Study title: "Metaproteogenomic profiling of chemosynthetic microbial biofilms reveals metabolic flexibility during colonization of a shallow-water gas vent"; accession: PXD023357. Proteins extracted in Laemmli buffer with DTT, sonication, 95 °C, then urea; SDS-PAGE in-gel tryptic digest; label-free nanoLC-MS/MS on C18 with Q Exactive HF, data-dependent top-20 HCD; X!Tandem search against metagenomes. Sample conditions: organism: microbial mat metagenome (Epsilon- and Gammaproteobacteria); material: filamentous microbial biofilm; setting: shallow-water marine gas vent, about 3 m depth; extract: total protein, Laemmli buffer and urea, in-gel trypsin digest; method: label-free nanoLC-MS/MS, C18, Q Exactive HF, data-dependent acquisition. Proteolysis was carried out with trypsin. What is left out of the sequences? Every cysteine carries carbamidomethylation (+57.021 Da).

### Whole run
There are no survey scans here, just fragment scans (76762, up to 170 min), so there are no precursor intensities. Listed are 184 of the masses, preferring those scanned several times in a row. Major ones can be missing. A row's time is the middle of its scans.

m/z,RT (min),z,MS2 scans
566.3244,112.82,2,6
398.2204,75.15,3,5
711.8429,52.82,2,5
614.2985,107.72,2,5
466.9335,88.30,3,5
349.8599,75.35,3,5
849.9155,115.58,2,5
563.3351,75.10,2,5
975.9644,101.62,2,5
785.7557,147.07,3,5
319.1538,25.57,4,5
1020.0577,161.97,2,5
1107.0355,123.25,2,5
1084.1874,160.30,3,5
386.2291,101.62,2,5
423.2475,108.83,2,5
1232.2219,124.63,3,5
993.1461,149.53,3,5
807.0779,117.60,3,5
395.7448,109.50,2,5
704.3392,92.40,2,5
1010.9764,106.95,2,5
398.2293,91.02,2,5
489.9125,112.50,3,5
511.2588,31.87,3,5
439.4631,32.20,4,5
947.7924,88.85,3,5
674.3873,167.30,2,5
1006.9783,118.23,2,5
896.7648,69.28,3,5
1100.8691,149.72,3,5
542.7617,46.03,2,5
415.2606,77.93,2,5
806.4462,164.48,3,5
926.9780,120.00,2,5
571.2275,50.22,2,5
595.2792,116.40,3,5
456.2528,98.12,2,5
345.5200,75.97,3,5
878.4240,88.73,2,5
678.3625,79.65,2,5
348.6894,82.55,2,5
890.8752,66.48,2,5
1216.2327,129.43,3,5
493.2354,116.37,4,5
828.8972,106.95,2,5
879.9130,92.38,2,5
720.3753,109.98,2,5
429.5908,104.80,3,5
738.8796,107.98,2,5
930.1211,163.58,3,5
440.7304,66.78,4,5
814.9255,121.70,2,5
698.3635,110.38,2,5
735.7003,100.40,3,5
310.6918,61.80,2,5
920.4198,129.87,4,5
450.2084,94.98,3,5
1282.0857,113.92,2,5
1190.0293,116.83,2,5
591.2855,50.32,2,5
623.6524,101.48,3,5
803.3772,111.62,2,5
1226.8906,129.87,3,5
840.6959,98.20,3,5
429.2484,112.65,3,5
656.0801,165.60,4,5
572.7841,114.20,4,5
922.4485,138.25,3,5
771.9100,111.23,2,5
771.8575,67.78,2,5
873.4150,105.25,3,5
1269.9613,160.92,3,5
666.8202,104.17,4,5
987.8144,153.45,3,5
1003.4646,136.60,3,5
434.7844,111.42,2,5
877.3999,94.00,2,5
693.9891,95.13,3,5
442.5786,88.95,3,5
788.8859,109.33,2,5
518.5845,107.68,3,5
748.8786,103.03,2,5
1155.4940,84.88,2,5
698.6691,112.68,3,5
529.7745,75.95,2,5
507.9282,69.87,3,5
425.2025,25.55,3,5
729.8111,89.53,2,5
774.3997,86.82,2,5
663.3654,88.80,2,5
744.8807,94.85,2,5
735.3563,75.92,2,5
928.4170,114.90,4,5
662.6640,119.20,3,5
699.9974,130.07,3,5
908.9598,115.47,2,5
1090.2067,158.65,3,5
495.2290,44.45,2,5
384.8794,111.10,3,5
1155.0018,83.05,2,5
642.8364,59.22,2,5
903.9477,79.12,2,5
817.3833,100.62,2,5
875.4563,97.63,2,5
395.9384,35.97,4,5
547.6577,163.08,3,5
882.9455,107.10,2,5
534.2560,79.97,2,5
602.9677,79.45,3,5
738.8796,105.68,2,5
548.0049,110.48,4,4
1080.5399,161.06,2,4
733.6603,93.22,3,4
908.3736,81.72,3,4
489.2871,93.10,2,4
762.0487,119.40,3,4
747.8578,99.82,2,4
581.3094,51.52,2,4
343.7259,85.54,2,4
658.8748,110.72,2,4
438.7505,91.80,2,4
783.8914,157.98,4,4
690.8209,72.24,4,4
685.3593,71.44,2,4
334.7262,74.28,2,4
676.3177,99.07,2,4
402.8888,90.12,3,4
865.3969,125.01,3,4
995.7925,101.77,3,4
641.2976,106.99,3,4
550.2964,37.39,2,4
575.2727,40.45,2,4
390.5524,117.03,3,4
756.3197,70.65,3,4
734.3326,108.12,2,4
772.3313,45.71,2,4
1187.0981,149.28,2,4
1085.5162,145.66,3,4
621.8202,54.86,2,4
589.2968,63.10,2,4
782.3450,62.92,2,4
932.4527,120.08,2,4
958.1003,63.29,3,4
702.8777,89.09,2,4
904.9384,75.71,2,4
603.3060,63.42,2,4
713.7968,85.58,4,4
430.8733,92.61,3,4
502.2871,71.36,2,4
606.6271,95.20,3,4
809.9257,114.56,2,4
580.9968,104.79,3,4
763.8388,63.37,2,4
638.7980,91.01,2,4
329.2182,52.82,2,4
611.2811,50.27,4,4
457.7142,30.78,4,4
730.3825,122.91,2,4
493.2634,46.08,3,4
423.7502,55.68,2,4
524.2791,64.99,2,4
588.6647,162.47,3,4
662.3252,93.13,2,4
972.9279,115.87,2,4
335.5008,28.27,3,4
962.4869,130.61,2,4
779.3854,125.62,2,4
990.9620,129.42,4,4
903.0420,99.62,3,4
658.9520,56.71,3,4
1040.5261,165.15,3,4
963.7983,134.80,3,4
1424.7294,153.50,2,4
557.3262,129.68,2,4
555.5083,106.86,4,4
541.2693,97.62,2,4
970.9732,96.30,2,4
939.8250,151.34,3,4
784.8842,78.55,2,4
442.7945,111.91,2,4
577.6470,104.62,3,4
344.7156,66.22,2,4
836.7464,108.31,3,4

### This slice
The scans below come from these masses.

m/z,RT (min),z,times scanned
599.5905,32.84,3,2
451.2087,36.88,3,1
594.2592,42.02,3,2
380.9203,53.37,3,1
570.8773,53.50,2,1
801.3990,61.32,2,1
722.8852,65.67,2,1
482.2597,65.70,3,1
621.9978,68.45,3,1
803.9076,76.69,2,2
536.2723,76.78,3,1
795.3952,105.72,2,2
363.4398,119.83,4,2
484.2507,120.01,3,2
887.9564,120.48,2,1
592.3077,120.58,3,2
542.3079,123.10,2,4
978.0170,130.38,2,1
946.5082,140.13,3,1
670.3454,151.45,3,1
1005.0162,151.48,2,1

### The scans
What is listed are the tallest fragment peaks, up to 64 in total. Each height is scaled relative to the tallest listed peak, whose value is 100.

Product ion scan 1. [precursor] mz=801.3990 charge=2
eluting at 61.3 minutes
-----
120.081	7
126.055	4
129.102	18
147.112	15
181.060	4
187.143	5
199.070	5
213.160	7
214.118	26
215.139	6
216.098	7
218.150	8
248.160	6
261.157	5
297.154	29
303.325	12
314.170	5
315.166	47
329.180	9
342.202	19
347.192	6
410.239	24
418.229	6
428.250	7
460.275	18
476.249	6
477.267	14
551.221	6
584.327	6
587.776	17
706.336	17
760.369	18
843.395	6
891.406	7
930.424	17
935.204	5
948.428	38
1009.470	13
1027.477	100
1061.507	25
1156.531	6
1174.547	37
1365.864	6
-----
Hits:
  VNTLFPSHNDGTATK (firm, 99%)
What each peak is: y10 1027.477; b3 315.166; y11 1174.547; b3-H2O 297.154; b2 214.118; b4-H2O 410.239; y1-H2O 129.102; y11++ 587.776; y7 706.336; y9 930.424; y1 147.112; y5 477.267; y10-H2O 1009.470; internal NTL 329.180; b4 428.250; internal NT 216.098; F immonium 120.081; y2 248.160; internal TL 215.139; y11-H2O 1156.531; y8 843.395; internal PSHND 551.221; internal NTLF 476.249; internal LF 261.157; internal TL-CO 187.143

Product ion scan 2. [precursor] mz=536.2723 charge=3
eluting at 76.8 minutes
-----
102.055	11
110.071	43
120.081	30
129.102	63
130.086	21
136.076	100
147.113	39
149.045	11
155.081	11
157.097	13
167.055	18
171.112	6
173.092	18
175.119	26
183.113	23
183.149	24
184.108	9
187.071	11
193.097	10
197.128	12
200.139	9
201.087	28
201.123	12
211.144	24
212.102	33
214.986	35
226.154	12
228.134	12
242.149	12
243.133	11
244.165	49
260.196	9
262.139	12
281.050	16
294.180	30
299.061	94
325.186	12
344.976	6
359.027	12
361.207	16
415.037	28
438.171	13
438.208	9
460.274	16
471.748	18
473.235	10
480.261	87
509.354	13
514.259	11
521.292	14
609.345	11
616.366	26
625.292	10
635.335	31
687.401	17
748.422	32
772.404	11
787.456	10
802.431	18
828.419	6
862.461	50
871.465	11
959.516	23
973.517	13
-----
Hits:
  QIASNAGYDAGVVVDK (firm, 99%)
What each peak is: Y immonium 136.076; y1-H2O 129.102; y1 147.113; y6 616.366; y1-NH3 130.086; y8 802.431; y7 687.401; y4 460.274; y3 361.207; b2 242.149; internal AGV 228.134; y2 262.139; b5 514.259; b7-NH3 625.292

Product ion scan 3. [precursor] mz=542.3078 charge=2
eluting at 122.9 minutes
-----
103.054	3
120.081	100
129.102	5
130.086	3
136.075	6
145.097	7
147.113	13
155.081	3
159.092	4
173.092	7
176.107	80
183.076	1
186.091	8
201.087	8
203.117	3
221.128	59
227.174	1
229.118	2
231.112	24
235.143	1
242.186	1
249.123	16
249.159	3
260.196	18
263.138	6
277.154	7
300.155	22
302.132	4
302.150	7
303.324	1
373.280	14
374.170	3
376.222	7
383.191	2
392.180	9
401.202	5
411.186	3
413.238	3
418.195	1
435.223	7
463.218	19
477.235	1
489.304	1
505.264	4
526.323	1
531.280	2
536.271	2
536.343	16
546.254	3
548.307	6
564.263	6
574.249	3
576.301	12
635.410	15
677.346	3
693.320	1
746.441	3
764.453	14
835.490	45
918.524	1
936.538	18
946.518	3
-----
Hits:
  FTAEVYILK (firm, 99%)
What each peak is: F immonium 120.081; a2 221.128; y7 835.490; b2-H2O 231.112; internal AEV 300.155; internal AEVY 463.218; y2 260.196; y8 936.538; b2 249.123; y4 536.343; y5 635.410; y6 764.453; y3 373.280; y1 147.113; internal EVY 392.180; internal AE 201.087; internal TA-CO 145.097; b3-H2O 302.150; internal YI 277.154; internal VYI 376.222; internal TA 173.092; Y immonium 136.075; internal VY 263.138; y1-H2O 129.102; internal TAEV 401.202; internal EVYI 505.264; internal TAE 302.132; y6-H2O 746.441; y1-NH3 130.086; internal EVY-H2O 374.170; internal YI-CO 249.159; internal TA-H2O 155.081; internal EV 229.118; y2-H2O 242.186; internal IL 227.174; internal VY-CO 235.143; internal VYIL 489.304; b6-H2O 693.320; y8-H2O 918.524; internal AE-H2O 183.076

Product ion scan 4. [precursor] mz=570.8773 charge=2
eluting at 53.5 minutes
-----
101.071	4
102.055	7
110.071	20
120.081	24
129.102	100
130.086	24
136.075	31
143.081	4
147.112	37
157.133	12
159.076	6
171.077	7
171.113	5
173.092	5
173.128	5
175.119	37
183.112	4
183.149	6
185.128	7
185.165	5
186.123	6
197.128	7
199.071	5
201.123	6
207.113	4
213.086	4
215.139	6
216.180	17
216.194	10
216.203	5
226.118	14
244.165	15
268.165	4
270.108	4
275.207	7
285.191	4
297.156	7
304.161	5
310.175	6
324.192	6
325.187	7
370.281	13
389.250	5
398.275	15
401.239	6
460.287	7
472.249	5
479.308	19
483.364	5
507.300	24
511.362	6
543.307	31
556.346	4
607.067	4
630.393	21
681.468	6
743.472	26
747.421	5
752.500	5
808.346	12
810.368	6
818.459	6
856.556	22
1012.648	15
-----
Hits:
  KGVILGIANKK (firm, 99%)
What each peak is: y1-H2O 129.102; y1 147.112; y7 743.472; y1-NH3 130.086; y8 856.556; y6 630.393; y10 1012.648; b4 398.275; a4 370.281; y4 460.287; y2 275.207; b7 681.468; b5 511.362; b2 186.123; y3 389.250; a5 483.364; b8 752.500; b3 285.191; b3-NH3 268.165; y5-NH3 556.346

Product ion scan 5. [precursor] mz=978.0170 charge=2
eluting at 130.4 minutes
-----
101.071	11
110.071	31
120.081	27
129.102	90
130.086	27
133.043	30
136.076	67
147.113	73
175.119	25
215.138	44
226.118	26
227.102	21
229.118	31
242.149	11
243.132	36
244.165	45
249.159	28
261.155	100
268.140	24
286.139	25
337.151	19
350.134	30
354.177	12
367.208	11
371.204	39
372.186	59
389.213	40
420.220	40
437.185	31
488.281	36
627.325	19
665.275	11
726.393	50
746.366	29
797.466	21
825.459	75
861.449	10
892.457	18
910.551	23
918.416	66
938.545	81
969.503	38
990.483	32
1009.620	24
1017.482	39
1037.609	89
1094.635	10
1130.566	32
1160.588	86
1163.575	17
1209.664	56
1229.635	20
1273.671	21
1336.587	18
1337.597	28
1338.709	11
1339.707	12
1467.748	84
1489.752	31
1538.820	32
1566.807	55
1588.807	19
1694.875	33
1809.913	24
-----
Hits:
  (pyro)-QRVPYVVIVGDEEVQNK (firm, 99%)
What each peak is: y2 261.155; y1-H2O 129.102; b9 1037.609; b13 1467.748; b8 938.545; b7 825.459; y1 147.113; Y immonium 136.076; y8 918.416; y3-NH3 372.186; b11 1209.664; b14 1566.807; b6 726.393; y3 389.213; y3-H2O 371.204; y9 1017.482; precursor-NH3++ 969.503; y4 488.281; b15 1694.875; y10 1130.566; a14 1538.820; internal EV 229.118; y6 746.366; y1-NH3 130.086; a9 1009.620; b2 268.140; a8 910.551; a7 797.466; y11 1229.635; b5 627.325; y14 1588.807; b12 isotope 1339.707; b12 1338.709; b3 367.208; Q immonium 101.071; b10 1094.635

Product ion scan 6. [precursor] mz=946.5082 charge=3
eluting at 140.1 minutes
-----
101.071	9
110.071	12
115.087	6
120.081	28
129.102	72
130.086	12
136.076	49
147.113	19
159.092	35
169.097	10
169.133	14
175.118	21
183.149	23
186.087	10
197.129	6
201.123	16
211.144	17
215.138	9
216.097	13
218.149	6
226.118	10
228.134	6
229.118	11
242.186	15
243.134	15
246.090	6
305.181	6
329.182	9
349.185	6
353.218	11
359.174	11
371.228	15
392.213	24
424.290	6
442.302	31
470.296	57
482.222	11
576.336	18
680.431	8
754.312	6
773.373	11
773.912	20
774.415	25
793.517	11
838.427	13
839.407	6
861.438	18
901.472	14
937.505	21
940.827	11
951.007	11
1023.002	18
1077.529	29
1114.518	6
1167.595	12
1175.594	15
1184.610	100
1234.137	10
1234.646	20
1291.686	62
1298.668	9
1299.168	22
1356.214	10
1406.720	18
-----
Hits: none found

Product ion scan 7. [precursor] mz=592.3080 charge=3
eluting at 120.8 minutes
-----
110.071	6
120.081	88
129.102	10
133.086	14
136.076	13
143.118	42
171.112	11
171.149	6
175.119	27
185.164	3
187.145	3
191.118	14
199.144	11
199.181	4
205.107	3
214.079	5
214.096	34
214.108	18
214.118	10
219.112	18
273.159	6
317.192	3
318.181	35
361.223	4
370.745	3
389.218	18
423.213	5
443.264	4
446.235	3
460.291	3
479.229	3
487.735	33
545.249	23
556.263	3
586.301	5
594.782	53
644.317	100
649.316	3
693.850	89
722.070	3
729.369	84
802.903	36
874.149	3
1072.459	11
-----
Hits:
  GLFAVVVDENEREAAR (firm, 99%)
What each peak is: y11++ 644.317; y12++ 693.850; F immonium 120.081; y13++ 729.369; y10++ 594.782; a2 143.118; y14++ 802.903; b3 318.181; y8++ 487.735; y1 175.119; y9++ 545.249; b4 389.218; internal FA 219.112; internal FA-CO 191.118; internal VV 199.144; y9-NH3 1072.459; b2 171.112; internal VV-CO 171.149; y7++ 423.213; precursor-H2O+++ 586.301; a4 361.223; y3 317.192; y4 446.235

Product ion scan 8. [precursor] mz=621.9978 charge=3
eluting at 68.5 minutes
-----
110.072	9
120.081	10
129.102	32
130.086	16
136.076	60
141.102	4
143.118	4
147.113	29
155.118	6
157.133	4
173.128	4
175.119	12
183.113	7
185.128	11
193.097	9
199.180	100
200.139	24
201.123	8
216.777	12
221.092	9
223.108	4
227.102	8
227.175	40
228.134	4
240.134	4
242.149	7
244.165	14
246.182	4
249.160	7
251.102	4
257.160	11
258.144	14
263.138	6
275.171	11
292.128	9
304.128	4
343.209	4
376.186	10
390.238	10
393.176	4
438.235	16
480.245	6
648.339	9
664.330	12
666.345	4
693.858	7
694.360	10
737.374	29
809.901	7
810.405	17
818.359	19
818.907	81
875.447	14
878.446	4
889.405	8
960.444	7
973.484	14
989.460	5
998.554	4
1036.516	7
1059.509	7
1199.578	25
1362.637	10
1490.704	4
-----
Hits:
  IIYSAAVRPNNPEYQK selected as M+1 (firm, 99%)
What each peak is: a2 199.180; y14++ 818.907; Y immonium 136.076; b2 227.175; y1-H2O 129.102; y13++ 737.374; y1 147.113; y14-H2O++ isotope 810.405; y3 438.235; y1-NH3 130.086; y2-NH3 258.144; y15++ 875.447; y5 664.330; y2 275.171; y2-H2O 257.160; y12++ isotope 694.360; b3 390.238; internal YQ 292.128; internal PE 227.102; y12++ 693.858; y14-H2O++ 809.901; internal AAV 242.149; y8 989.460; internal YSAA 393.176; internal YS-CO 223.108; internal YS 251.102

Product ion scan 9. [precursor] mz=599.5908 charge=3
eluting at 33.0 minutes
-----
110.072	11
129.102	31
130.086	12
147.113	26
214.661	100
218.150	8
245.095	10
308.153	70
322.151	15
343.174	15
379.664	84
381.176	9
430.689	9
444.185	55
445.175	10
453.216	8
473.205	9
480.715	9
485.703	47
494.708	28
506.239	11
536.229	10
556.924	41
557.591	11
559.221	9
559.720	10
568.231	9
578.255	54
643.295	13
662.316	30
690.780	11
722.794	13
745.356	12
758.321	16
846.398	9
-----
Hits:
  ARDYHDETM(ox)PM(ox)EAAK (firm, 99%)
What each peak is: b6++ 379.664; b7++ 444.185; precursor-CH4SO+++ 578.255; b8-H2O++ 485.703; y1-H2O 129.102; y6 662.316; b8++ 494.708; y1 147.113; b6 758.321; b3 343.174; b5++ 322.151; b5 643.295; y1-NH3 130.086; y7-CH4SO 745.356; b4 506.239; H immonium 110.072; internal PM(ox)EA 445.175; internal M(ox)P 245.095; b9-NH3++ 559.720; y8-CH4SO 846.398; b9-H2O++ 559.221; b9++ 568.231; y2 218.150

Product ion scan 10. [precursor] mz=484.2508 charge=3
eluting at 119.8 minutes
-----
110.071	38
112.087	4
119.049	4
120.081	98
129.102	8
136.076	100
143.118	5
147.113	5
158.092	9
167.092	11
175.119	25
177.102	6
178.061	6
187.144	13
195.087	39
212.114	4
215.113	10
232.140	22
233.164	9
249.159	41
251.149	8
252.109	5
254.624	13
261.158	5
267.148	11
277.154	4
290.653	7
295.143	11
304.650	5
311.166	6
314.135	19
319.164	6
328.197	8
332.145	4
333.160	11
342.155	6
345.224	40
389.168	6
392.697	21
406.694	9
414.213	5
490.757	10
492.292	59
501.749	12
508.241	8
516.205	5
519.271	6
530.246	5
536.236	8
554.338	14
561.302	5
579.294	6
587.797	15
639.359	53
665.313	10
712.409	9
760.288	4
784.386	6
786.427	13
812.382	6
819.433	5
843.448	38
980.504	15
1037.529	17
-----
Hits:
  YLHGHGFFFIGR (firm, 99%)
What each peak is: Y immonium 136.076; F immonium 120.081; y4 492.292; y5 639.359; a2 249.159; y3 345.224; internal HG 195.087; y7 843.448; H immonium 110.071; y1 175.119; y2 232.140; y9 1037.529; y8 980.504; y10++ 587.797; y6 786.427; internal FF 295.143; b6++ 333.160; internal HG-CO 167.092; internal FF-CO 267.148; y8++ 490.757; b6 665.313; y2-NH3 215.113; b7++ 406.694; internal FI-CO 233.164; y1-NH3 158.092; y3-NH3 328.197; internal LH 251.149; internal HGHG 389.168; b7 812.382; internal HGF 342.155; a7 784.386; y9++ 519.271; b3 414.213; internal FI 261.158; b5++ 304.650; internal GHG 252.109; R-NH3 immonium 112.087; b2 277.154; internal HGH 332.145

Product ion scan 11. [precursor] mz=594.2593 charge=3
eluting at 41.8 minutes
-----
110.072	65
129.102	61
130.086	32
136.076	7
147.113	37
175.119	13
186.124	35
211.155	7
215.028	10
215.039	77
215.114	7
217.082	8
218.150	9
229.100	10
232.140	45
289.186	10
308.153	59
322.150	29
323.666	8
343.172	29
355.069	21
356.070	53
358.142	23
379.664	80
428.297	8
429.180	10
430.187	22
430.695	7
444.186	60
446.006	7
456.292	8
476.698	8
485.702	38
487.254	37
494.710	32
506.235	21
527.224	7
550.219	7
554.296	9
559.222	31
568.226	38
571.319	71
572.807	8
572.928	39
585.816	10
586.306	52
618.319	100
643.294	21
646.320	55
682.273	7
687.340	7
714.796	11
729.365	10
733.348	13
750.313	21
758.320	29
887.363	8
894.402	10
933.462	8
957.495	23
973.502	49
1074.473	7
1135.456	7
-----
Compared with scan 9, this peptide measures about 15.99 Da lighter. Shared peaks include that scan's b5++, b6, b6++, b7++, b8++, b9++, y1 and y2. Shifted by that mass: that scan's y6 to 646.320.
Hits:
  ARDYHDETM(ox)PMEAAK (firm, 99%)
What each peak is: b6++ 379.664; H immonium 110.072; y1-H2O 129.102; b7++ 444.186; y6 646.320; precursor-CH4SO+++ 572.928; b8-H2O++ 485.702; b9++ 568.226; y1 147.113; y1-NH3 130.086; b8++ 494.710; b9-H2O++ 559.222; b6 758.320; b5++ 322.150; b3 343.172; internal PME 358.142; b4 506.235; b5 643.294; internal PMEA 429.180; y8 894.402; y3 289.186; internal PM 229.100; y2 218.150; y6++ 323.666; b7 887.363; y10-CH4SO 1074.473; b9 1135.456; Y immonium 136.076; b11++ 682.273

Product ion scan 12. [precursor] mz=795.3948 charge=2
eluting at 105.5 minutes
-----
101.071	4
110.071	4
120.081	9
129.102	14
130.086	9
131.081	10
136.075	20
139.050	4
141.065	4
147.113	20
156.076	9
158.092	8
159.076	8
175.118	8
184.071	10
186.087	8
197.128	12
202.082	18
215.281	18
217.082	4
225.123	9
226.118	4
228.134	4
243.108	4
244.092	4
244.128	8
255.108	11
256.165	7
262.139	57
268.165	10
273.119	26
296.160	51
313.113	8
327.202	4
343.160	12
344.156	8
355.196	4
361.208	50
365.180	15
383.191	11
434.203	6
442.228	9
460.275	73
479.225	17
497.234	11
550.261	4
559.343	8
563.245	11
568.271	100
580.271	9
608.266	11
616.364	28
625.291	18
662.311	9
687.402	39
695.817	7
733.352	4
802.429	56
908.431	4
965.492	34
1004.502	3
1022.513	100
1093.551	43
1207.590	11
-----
Against scan 2, this peptide measures about 17.02 Da lighter. Shared peaks include scan 2's y1, y2, y3, y4, y6, y7 and y8. Moved by the same mass: scan 2's b2 to 225.123, b5 to 497.234.
Hits:
  (pyro)-QIASNAGYDAGVVVDK (firm, 99%)
What each peak is: y10 1022.513; b6 568.271; y4 460.275; y2 262.139; y8 802.429; b3 296.160; y3 361.208; y11 1093.551; y7 687.402; y9 965.492; y6 616.364; internal ASN 273.119; y1 147.113; Y immonium 136.075; b7 625.291; internal SN 202.082; b5-H2O 479.225; b4-H2O 365.180; y1-H2O 129.102; internal DAGV 343.160; a2 197.128; internal ASN-H2O 255.108; b4 383.191; b5 497.234; b7-NH3 608.266; y12 1207.590; internal AS-CO 131.081; internal SN-H2O 184.071; a3 268.165; b2 225.123; y1-NH3 130.086; internal NA 186.087; internal ASNA 344.156; internal AS 159.076; internal NA-CO 158.092; y2-H2O 244.128; y5 559.343; internal GVV 256.165; internal AS-H2O 141.065; internal AGV 228.134; internal DAG 244.092; internal AGVV 327.202; Q immonium 101.071; a4 355.196; b6-H2O 550.261; internal NAG 243.108; y10-H2O 1004.502

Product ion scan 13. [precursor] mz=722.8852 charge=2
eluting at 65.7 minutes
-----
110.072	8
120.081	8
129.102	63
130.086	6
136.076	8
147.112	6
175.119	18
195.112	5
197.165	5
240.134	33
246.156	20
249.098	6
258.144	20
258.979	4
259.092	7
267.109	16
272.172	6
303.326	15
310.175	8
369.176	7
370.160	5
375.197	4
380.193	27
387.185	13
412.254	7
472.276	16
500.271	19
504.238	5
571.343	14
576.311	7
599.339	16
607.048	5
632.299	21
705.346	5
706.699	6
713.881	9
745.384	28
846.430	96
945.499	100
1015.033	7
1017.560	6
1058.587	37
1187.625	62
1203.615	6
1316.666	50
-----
Hits:
  KEEIVTLQET(fo)AR (good, 90%)
What each peak is: y8 945.499; y7 846.430; y10 1187.625; y11 1316.666; y9 1058.587; b2-H2O 240.134; y6 745.384; y5 632.299; y2 246.156; b2 258.144; b4 500.271; y1 175.119; b5 599.339; a4 472.276; a5 571.343; b3 387.185; precursor-H2O++ 713.881; internal EE 259.092; b3-H2O 369.176; y4 504.238; b3-NH3 370.160; y3 375.197

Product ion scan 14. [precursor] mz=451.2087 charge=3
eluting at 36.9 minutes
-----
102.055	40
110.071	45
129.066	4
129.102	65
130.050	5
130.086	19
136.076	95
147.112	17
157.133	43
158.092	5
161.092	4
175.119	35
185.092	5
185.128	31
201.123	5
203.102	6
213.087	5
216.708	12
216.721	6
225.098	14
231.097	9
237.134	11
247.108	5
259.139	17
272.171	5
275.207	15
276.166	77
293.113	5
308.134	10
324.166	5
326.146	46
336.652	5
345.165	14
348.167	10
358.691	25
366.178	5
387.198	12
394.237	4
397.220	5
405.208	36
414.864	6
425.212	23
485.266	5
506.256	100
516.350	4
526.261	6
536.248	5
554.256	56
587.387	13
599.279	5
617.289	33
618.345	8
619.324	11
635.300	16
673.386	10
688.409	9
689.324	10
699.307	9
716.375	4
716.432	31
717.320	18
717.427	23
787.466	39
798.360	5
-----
Hits:
  TSHVEYETETR (firm, 99%)
What each peak is: y4 506.256; Y immonium 136.076; y2 276.166; b5 554.256; b3 326.146; H immonium 110.071; E immonium 102.055; y3 405.208; y1 175.119; y5-H2O 617.289; b4 425.212; b6 717.320; y2-NH3 259.139; y5 635.300; internal SH 225.098; y3-H2O 387.198; internal HV 237.134; b3-H2O 308.134; internal HVE-H2O 348.167; a6 689.324; b6-H2O 699.307; internal ET 231.097; a5 526.261; internal ET-CO 203.102; a4 397.220; internal HVE 366.178; b5-H2O 536.248; y6 798.360; y1-NH3 158.092; internal ET-H2O 213.087; internal SHV 324.166; internal EY 293.113; a2 161.092

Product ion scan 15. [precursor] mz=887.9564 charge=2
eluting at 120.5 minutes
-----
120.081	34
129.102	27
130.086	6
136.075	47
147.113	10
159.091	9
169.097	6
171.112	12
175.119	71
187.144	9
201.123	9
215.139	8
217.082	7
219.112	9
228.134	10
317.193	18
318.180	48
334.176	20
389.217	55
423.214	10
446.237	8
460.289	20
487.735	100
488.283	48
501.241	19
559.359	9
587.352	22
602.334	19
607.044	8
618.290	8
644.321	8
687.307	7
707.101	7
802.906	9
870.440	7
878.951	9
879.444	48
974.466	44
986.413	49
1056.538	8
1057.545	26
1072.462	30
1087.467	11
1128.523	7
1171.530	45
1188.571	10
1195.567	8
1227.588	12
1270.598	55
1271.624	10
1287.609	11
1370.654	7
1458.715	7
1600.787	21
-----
Same neutral mass as scan 7, at another charge and at about the same time. Shared peaks include scan 7's b3, b4, y1, y3, y4, y8++, y11++ and y14++.
Hits:
  GLFAVVVDENEREAAR (firm, 99%)
What each peak is: y8++ 487.735; y1 175.119; y11-NH3 1270.598; b4 389.217; b5 488.283; precursor-NH3++ 879.444; b3 318.180; y10-NH3 1171.530; y8 974.466; F immonium 120.081; y9-NH3 1072.462; b6 587.352; b15 1600.787; a5 460.289; y5 602.334; y3 317.193; b2 171.112; y11 1287.609; y10 1188.571; y14++ 802.906; precursor-H2O++ 878.951; a6 559.359; internal FA 219.112; y4 446.237; y11++ 644.321; b13 1458.715

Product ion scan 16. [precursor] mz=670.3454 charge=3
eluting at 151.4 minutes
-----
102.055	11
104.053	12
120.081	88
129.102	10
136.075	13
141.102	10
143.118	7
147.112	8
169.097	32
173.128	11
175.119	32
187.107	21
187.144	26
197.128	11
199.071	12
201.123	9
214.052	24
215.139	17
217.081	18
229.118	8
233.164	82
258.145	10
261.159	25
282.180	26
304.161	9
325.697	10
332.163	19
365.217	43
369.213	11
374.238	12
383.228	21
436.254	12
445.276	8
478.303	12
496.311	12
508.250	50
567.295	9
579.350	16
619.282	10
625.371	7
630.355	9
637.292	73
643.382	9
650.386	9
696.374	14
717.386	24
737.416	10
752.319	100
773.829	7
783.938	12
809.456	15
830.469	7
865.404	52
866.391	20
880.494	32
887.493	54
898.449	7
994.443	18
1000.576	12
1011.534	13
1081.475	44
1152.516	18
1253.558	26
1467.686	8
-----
Hits:
  FLPALTITASEIDEGFER (firm, 99%)
What each peak is: y6 752.319; F immonium 120.081; a2 233.164; y5 637.292; y7 865.404; y4 508.250; y9 1081.475; y1 175.119; internal PA 169.097; internal LT-CO 187.144; y11 1253.558; internal LPA 282.180; b2 261.159; internal PALT 383.228; y10 1152.516; y8 994.443; internal SE 217.081; internal LT 215.139; internal SE-H2O 199.071; internal PALTI 496.311; internal LT-H2O 197.128; E immonium 102.055; y5-H2O 619.282; internal PA-CO 141.102; internal ID-CO 201.123; y2 304.161; b6 643.382; internal ID 229.118; y13 1467.686; b6-H2O 625.371

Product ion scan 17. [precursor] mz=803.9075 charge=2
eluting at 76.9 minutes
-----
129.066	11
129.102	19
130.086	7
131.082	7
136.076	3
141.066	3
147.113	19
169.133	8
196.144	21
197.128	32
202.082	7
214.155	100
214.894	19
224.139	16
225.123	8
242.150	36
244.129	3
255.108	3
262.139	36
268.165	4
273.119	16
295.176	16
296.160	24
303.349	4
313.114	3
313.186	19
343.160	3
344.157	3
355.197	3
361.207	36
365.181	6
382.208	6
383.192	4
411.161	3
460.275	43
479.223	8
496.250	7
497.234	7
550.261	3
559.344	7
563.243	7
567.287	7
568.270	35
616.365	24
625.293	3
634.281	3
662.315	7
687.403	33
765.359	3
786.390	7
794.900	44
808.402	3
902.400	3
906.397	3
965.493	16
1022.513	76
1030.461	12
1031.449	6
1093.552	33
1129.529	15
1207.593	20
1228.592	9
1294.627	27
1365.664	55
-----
Same neutral mass as scan 2, in a different charge state and at about the same time. Recurring here: that scan's b2, y1, y2, y3, y4, y6 and y7.
Hits:
  QIASNAGYDAGVVVDK (firm, 99%)
What each peak is: a2 214.155; y10 1022.513; y14 1365.664; precursor-H2O++ 794.900; y4 460.275; y2 262.139; y3 361.207; b2 242.150; b6-NH3 568.270; y7 687.403; y11 1093.552; y13 1294.627; y6 616.365; b3-NH3 296.160; y12 1207.593; b3 313.186; y1-H2O 129.102; y1 147.113; y9 965.493; b3-H2O 295.176; internal ASN 273.119; b2-H2O 224.139; b12-H2O 1129.529; b11-H2O 1030.461; internal AG 129.066; b13-H2O 1228.592; b2-NH3 225.123; b5-NH3 497.234; b6-H2O 567.287; y5 559.344; b5-H2O 496.250; internal SN 202.082; y1-NH3 130.086; b11-NH3 1031.449; b4-H2O 382.208; b4-NH3 383.192; b9-H2O 902.400; y2-H2O 244.129; internal ASNA 344.157; b7-NH3 625.293; internal DAGV 343.160; Y immonium 136.076; internal ASN-H2O 255.108

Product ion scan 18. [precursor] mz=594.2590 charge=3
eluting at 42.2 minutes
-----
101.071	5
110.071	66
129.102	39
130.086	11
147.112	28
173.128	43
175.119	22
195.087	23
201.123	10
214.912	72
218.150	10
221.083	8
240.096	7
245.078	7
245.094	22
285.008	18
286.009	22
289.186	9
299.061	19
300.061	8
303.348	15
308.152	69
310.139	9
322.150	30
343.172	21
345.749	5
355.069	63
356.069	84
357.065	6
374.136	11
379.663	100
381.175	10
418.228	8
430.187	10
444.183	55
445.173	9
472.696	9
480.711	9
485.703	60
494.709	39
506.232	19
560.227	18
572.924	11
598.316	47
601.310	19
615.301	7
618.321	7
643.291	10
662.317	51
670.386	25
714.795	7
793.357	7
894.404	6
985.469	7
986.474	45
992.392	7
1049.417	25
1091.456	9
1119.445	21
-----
Same precursor as scan 11 and at about the same time. A modification may sit on another residue here, which would move the fragments between the two sites. The peaks in common include scan 11's b5++, b6++, b7++, b8++, y1, y2, y3 and y8.
Hits:
  ARDYHDETMPM(ox)EAAK (firm, 99%)
What each peak is: b6++ 379.663; H immonium 110.071; b8-H2O++ 485.703; b7++ 444.183; y6 662.317; y6-CH4SO 598.316; y1-H2O 129.102; b8++ 494.709; b5++ 322.150; y1 147.112; internal PM(ox) 245.094; b3 343.172; b9 1119.445; b4 506.232; b9++ 560.227; y1-NH3 130.086; precursor-CH4SO+++ 572.924; internal PM(ox)E 374.136; b5 643.291; y2 218.150; y2-NH3 201.123; a9 1091.456; y3 289.186; internal PM(ox)EA 445.173; y4 418.228; y7 793.357; a5 615.301; internal DE 245.078; y8 894.404

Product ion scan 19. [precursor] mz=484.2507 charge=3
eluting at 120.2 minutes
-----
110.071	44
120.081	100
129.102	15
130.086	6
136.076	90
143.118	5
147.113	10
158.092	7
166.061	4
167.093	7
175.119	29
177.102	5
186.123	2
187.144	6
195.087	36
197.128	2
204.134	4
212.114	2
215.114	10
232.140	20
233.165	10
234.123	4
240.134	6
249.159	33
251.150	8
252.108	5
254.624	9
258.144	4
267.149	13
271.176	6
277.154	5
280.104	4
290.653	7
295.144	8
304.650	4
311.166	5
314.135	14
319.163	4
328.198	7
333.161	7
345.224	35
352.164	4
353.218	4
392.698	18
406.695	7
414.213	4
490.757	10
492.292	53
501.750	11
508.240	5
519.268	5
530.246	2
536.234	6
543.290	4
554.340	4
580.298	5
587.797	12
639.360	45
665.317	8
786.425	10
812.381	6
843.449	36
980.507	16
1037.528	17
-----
Same precursor as scan 10 and at about the same time. Shared peaks include scan 10's y5, y6, y7, y8, y8++, y9, y9++ and y10++.
Hits:
  YLHGHGFFFIGR (firm, 99%)
What each peak is: F immonium 120.081; Y immonium 136.076; y4 492.292; y5 639.360; H immonium 110.071; internal HG 195.087; y7 843.449; y3 345.224; a2 249.159; y1 175.119; y2 232.140; y9 1037.528; y8 980.507; internal FF-CO 267.149; y10++ 587.797; y6 786.425; y8++ 490.757; y2-NH3 215.114; b6 665.317; internal FF 295.144; internal LH 251.150; y1-NH3 158.092; internal HG-CO 167.093; y3-NH3 328.198; b7++ 406.695; b6++ 333.161; b7 812.381; y9++ 519.268; internal GHG 252.108; b2 277.154; internal GFF 352.164; b5++ 304.650; b3 414.213

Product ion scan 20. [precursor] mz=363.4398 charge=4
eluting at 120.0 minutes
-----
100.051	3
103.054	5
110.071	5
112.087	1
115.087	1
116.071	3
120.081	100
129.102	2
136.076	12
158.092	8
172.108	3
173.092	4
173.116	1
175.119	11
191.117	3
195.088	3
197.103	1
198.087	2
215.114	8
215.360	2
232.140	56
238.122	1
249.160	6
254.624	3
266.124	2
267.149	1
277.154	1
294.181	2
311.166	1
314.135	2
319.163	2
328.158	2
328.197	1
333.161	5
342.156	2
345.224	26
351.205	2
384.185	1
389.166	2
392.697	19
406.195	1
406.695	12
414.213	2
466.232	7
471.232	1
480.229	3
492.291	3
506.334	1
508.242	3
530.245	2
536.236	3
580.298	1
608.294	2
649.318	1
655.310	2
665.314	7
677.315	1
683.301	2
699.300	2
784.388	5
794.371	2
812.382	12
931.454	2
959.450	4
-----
Same neutral mass as scan 19, in a different charge state and at about the same time. Recurring here: that scan's b6, b6++, b7, b7++, y1, y2, y3 and y4.
Hits:
  YLHGHGFFFIGR (firm, 99%)
What each peak is: F immonium 120.081; y2 232.140; y3 345.224; Y immonium 136.076; b7++ 406.695; b7 812.382; y1 175.119; y2-NH3 215.114; y1-NH3 158.092; b6 665.314; a2 249.160; H immonium 110.071; b6++ 333.161; a7 784.388; b8 959.450; internal HG 195.088; b8++ 480.229; y4 492.291; b5 608.294; a8 931.454; b3 414.213; internal HGHG 389.166; b7-H2O 794.371; internal HGF 342.156; y3++ 173.116; a5 580.298; R-NH3 immonium 112.087; y3-NH3 328.197; b2 277.154; b4 471.232

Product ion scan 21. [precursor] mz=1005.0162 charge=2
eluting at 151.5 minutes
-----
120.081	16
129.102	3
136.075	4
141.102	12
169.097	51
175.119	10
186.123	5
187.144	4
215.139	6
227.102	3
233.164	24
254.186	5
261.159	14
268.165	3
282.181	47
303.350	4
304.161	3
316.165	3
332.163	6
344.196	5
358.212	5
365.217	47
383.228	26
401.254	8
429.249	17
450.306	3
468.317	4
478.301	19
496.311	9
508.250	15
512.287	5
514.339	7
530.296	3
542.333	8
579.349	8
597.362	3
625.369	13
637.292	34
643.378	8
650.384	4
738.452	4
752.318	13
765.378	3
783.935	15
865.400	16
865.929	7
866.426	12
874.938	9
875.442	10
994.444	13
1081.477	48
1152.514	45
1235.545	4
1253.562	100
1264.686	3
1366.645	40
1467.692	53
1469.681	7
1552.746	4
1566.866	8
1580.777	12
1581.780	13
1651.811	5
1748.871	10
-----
The same neutral mass as scan 16, in a different charge state and at about the same time. Shared peaks include scan 16's y5, y6, y7, y8, y9, y10, y11 and y13.
Hits:
  FLPALTITASEIDEGFER (firm, 99%)
What each peak is: y11 1253.562; y13 1467.692; internal PA 169.097; y9 1081.477; internal LPA 282.181; y10 1152.514; y12 1366.645; y5 637.292; internal PALT 383.228; a2 233.164; b4 429.249; y7 865.400; F immonium 120.081; y4 508.250; b2 261.159; y6 752.318; y8 994.444; y14 isotope 1581.780; b6-H2O 625.369; y14 1580.777; internal PA-CO 141.102; y16-NH3++ 866.426; y1 175.119; y16++ isotope 875.442; y16 1748.871; internal PALTI 496.311; y16++ 874.938; a4 401.254; b6 643.378; b5 542.333; a5 514.339; y16-H2O++ 865.929; internal LT 215.139; b3 358.212; y15 1651.811; b7-H2O 738.452; internal LT-CO 187.144; y11-H2O 1235.545; y2 304.161; internal PALTIT 597.362

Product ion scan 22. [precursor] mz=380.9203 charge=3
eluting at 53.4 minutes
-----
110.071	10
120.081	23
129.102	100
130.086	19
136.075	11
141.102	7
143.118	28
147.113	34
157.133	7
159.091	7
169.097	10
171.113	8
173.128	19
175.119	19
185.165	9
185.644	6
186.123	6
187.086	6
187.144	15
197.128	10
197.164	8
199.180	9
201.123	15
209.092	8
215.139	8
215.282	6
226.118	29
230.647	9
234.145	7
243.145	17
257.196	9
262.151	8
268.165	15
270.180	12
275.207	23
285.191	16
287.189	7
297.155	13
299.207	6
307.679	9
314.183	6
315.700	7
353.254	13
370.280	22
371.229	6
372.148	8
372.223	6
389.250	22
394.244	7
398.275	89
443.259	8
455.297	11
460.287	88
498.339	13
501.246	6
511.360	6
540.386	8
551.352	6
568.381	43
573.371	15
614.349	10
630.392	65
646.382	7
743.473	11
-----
The same neutral mass as scan 4, at another charge and at about the same time. Recurring here: scan 4's b4, b5, y1, y2, y3, y4, y6 and y7.
Hits:
  KGVILGIANKK (firm, 99%)
What each peak is: y1-H2O 129.102; b4 398.275; y4 460.287; y6 630.392; b6 568.381; y1 147.113; internal LG-CO 143.118; y2 275.207; y3 389.250; a4 370.280; y1-NH3 130.086; internal NK 243.145; b3 285.191; b3-NH3 268.165; y5 573.371; internal GVI 270.180; y7 743.473; b2-NH3 169.097; a3 257.196; y4++ 230.647; y4-NH3 443.259; internal LG 171.113; a6 540.386; y5++ 287.189; y6++ 315.700; internal ANK 314.183; b6-NH3 551.352; b5 511.360; b2 186.123; y3-NH3 372.223

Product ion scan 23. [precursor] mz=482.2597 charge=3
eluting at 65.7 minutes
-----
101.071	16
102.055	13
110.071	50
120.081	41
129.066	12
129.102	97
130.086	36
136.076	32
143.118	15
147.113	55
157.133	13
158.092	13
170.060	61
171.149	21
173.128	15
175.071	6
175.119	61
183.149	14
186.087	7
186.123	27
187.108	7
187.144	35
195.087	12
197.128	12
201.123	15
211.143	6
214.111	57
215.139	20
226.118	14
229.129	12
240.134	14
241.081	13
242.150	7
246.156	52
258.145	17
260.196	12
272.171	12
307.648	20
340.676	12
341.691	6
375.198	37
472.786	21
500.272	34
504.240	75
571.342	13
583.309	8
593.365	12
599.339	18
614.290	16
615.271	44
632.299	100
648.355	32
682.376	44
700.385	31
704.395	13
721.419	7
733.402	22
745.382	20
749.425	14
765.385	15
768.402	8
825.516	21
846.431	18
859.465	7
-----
The same neutral mass as scan 13, in a different charge state and at about the same time. The peaks in common include scan 13's b5, y1, y2, y3, y4, y5, y6 and y7.
Hits:
  KEEIVTLQET(fo)AR (good, 90%)
What each peak is: y5 632.299; y4 504.240; y1 175.119; y2 246.156; b6-H2O 682.376; y5-NH3 615.271; y3 375.198; b4 500.272; b6 700.385; y6 745.382; y5-H2O++ 307.648; b5 599.339; y7 846.431; b2 258.145; y5-H2O 614.290; Q immonium 101.071; b2-H2O 240.134; E immonium 102.055; y1-NH3 158.092; a5 571.342; y2-NH3 229.129; b6-H2O++ 341.691

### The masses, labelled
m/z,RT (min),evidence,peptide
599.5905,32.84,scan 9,ARDYHDETM(ox)PM(ox)EAAK
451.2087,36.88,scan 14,TSHVEYETETR
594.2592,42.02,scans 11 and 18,ARDYHDETMPM(ox)EAAK
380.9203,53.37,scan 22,KGVILGIANKK
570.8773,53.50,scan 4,KGVILGIANKK
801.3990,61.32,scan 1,VNTLFPSHNDGTATK
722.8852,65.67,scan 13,KEEIVTLQET(fo)AR
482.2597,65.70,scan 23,KEEIVTLQET(fo)AR
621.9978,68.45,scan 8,IIYSAAVRPNNPEYQK selected as M+1
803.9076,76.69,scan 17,QIASNAGYDAGVVVDK
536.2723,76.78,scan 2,QIASNAGYDAGVVVDK
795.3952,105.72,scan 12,(pyro)-QIASNAGYDAGVVVDK
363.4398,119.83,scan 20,YLHGHGFFFIGR
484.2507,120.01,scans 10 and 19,YLHGHGFFFIGR
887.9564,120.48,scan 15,GLFAVVVDENEREAAR
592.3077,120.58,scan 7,GLFAVVVDENEREAAR
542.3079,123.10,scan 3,FTAEVYILK
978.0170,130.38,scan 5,(pyro)-QRVPYVVIVGDEEVQNK
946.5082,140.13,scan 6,unknown
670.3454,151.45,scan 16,FLPALTITASEIDEGFER
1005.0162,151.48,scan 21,FLPALTITASEIDEGFER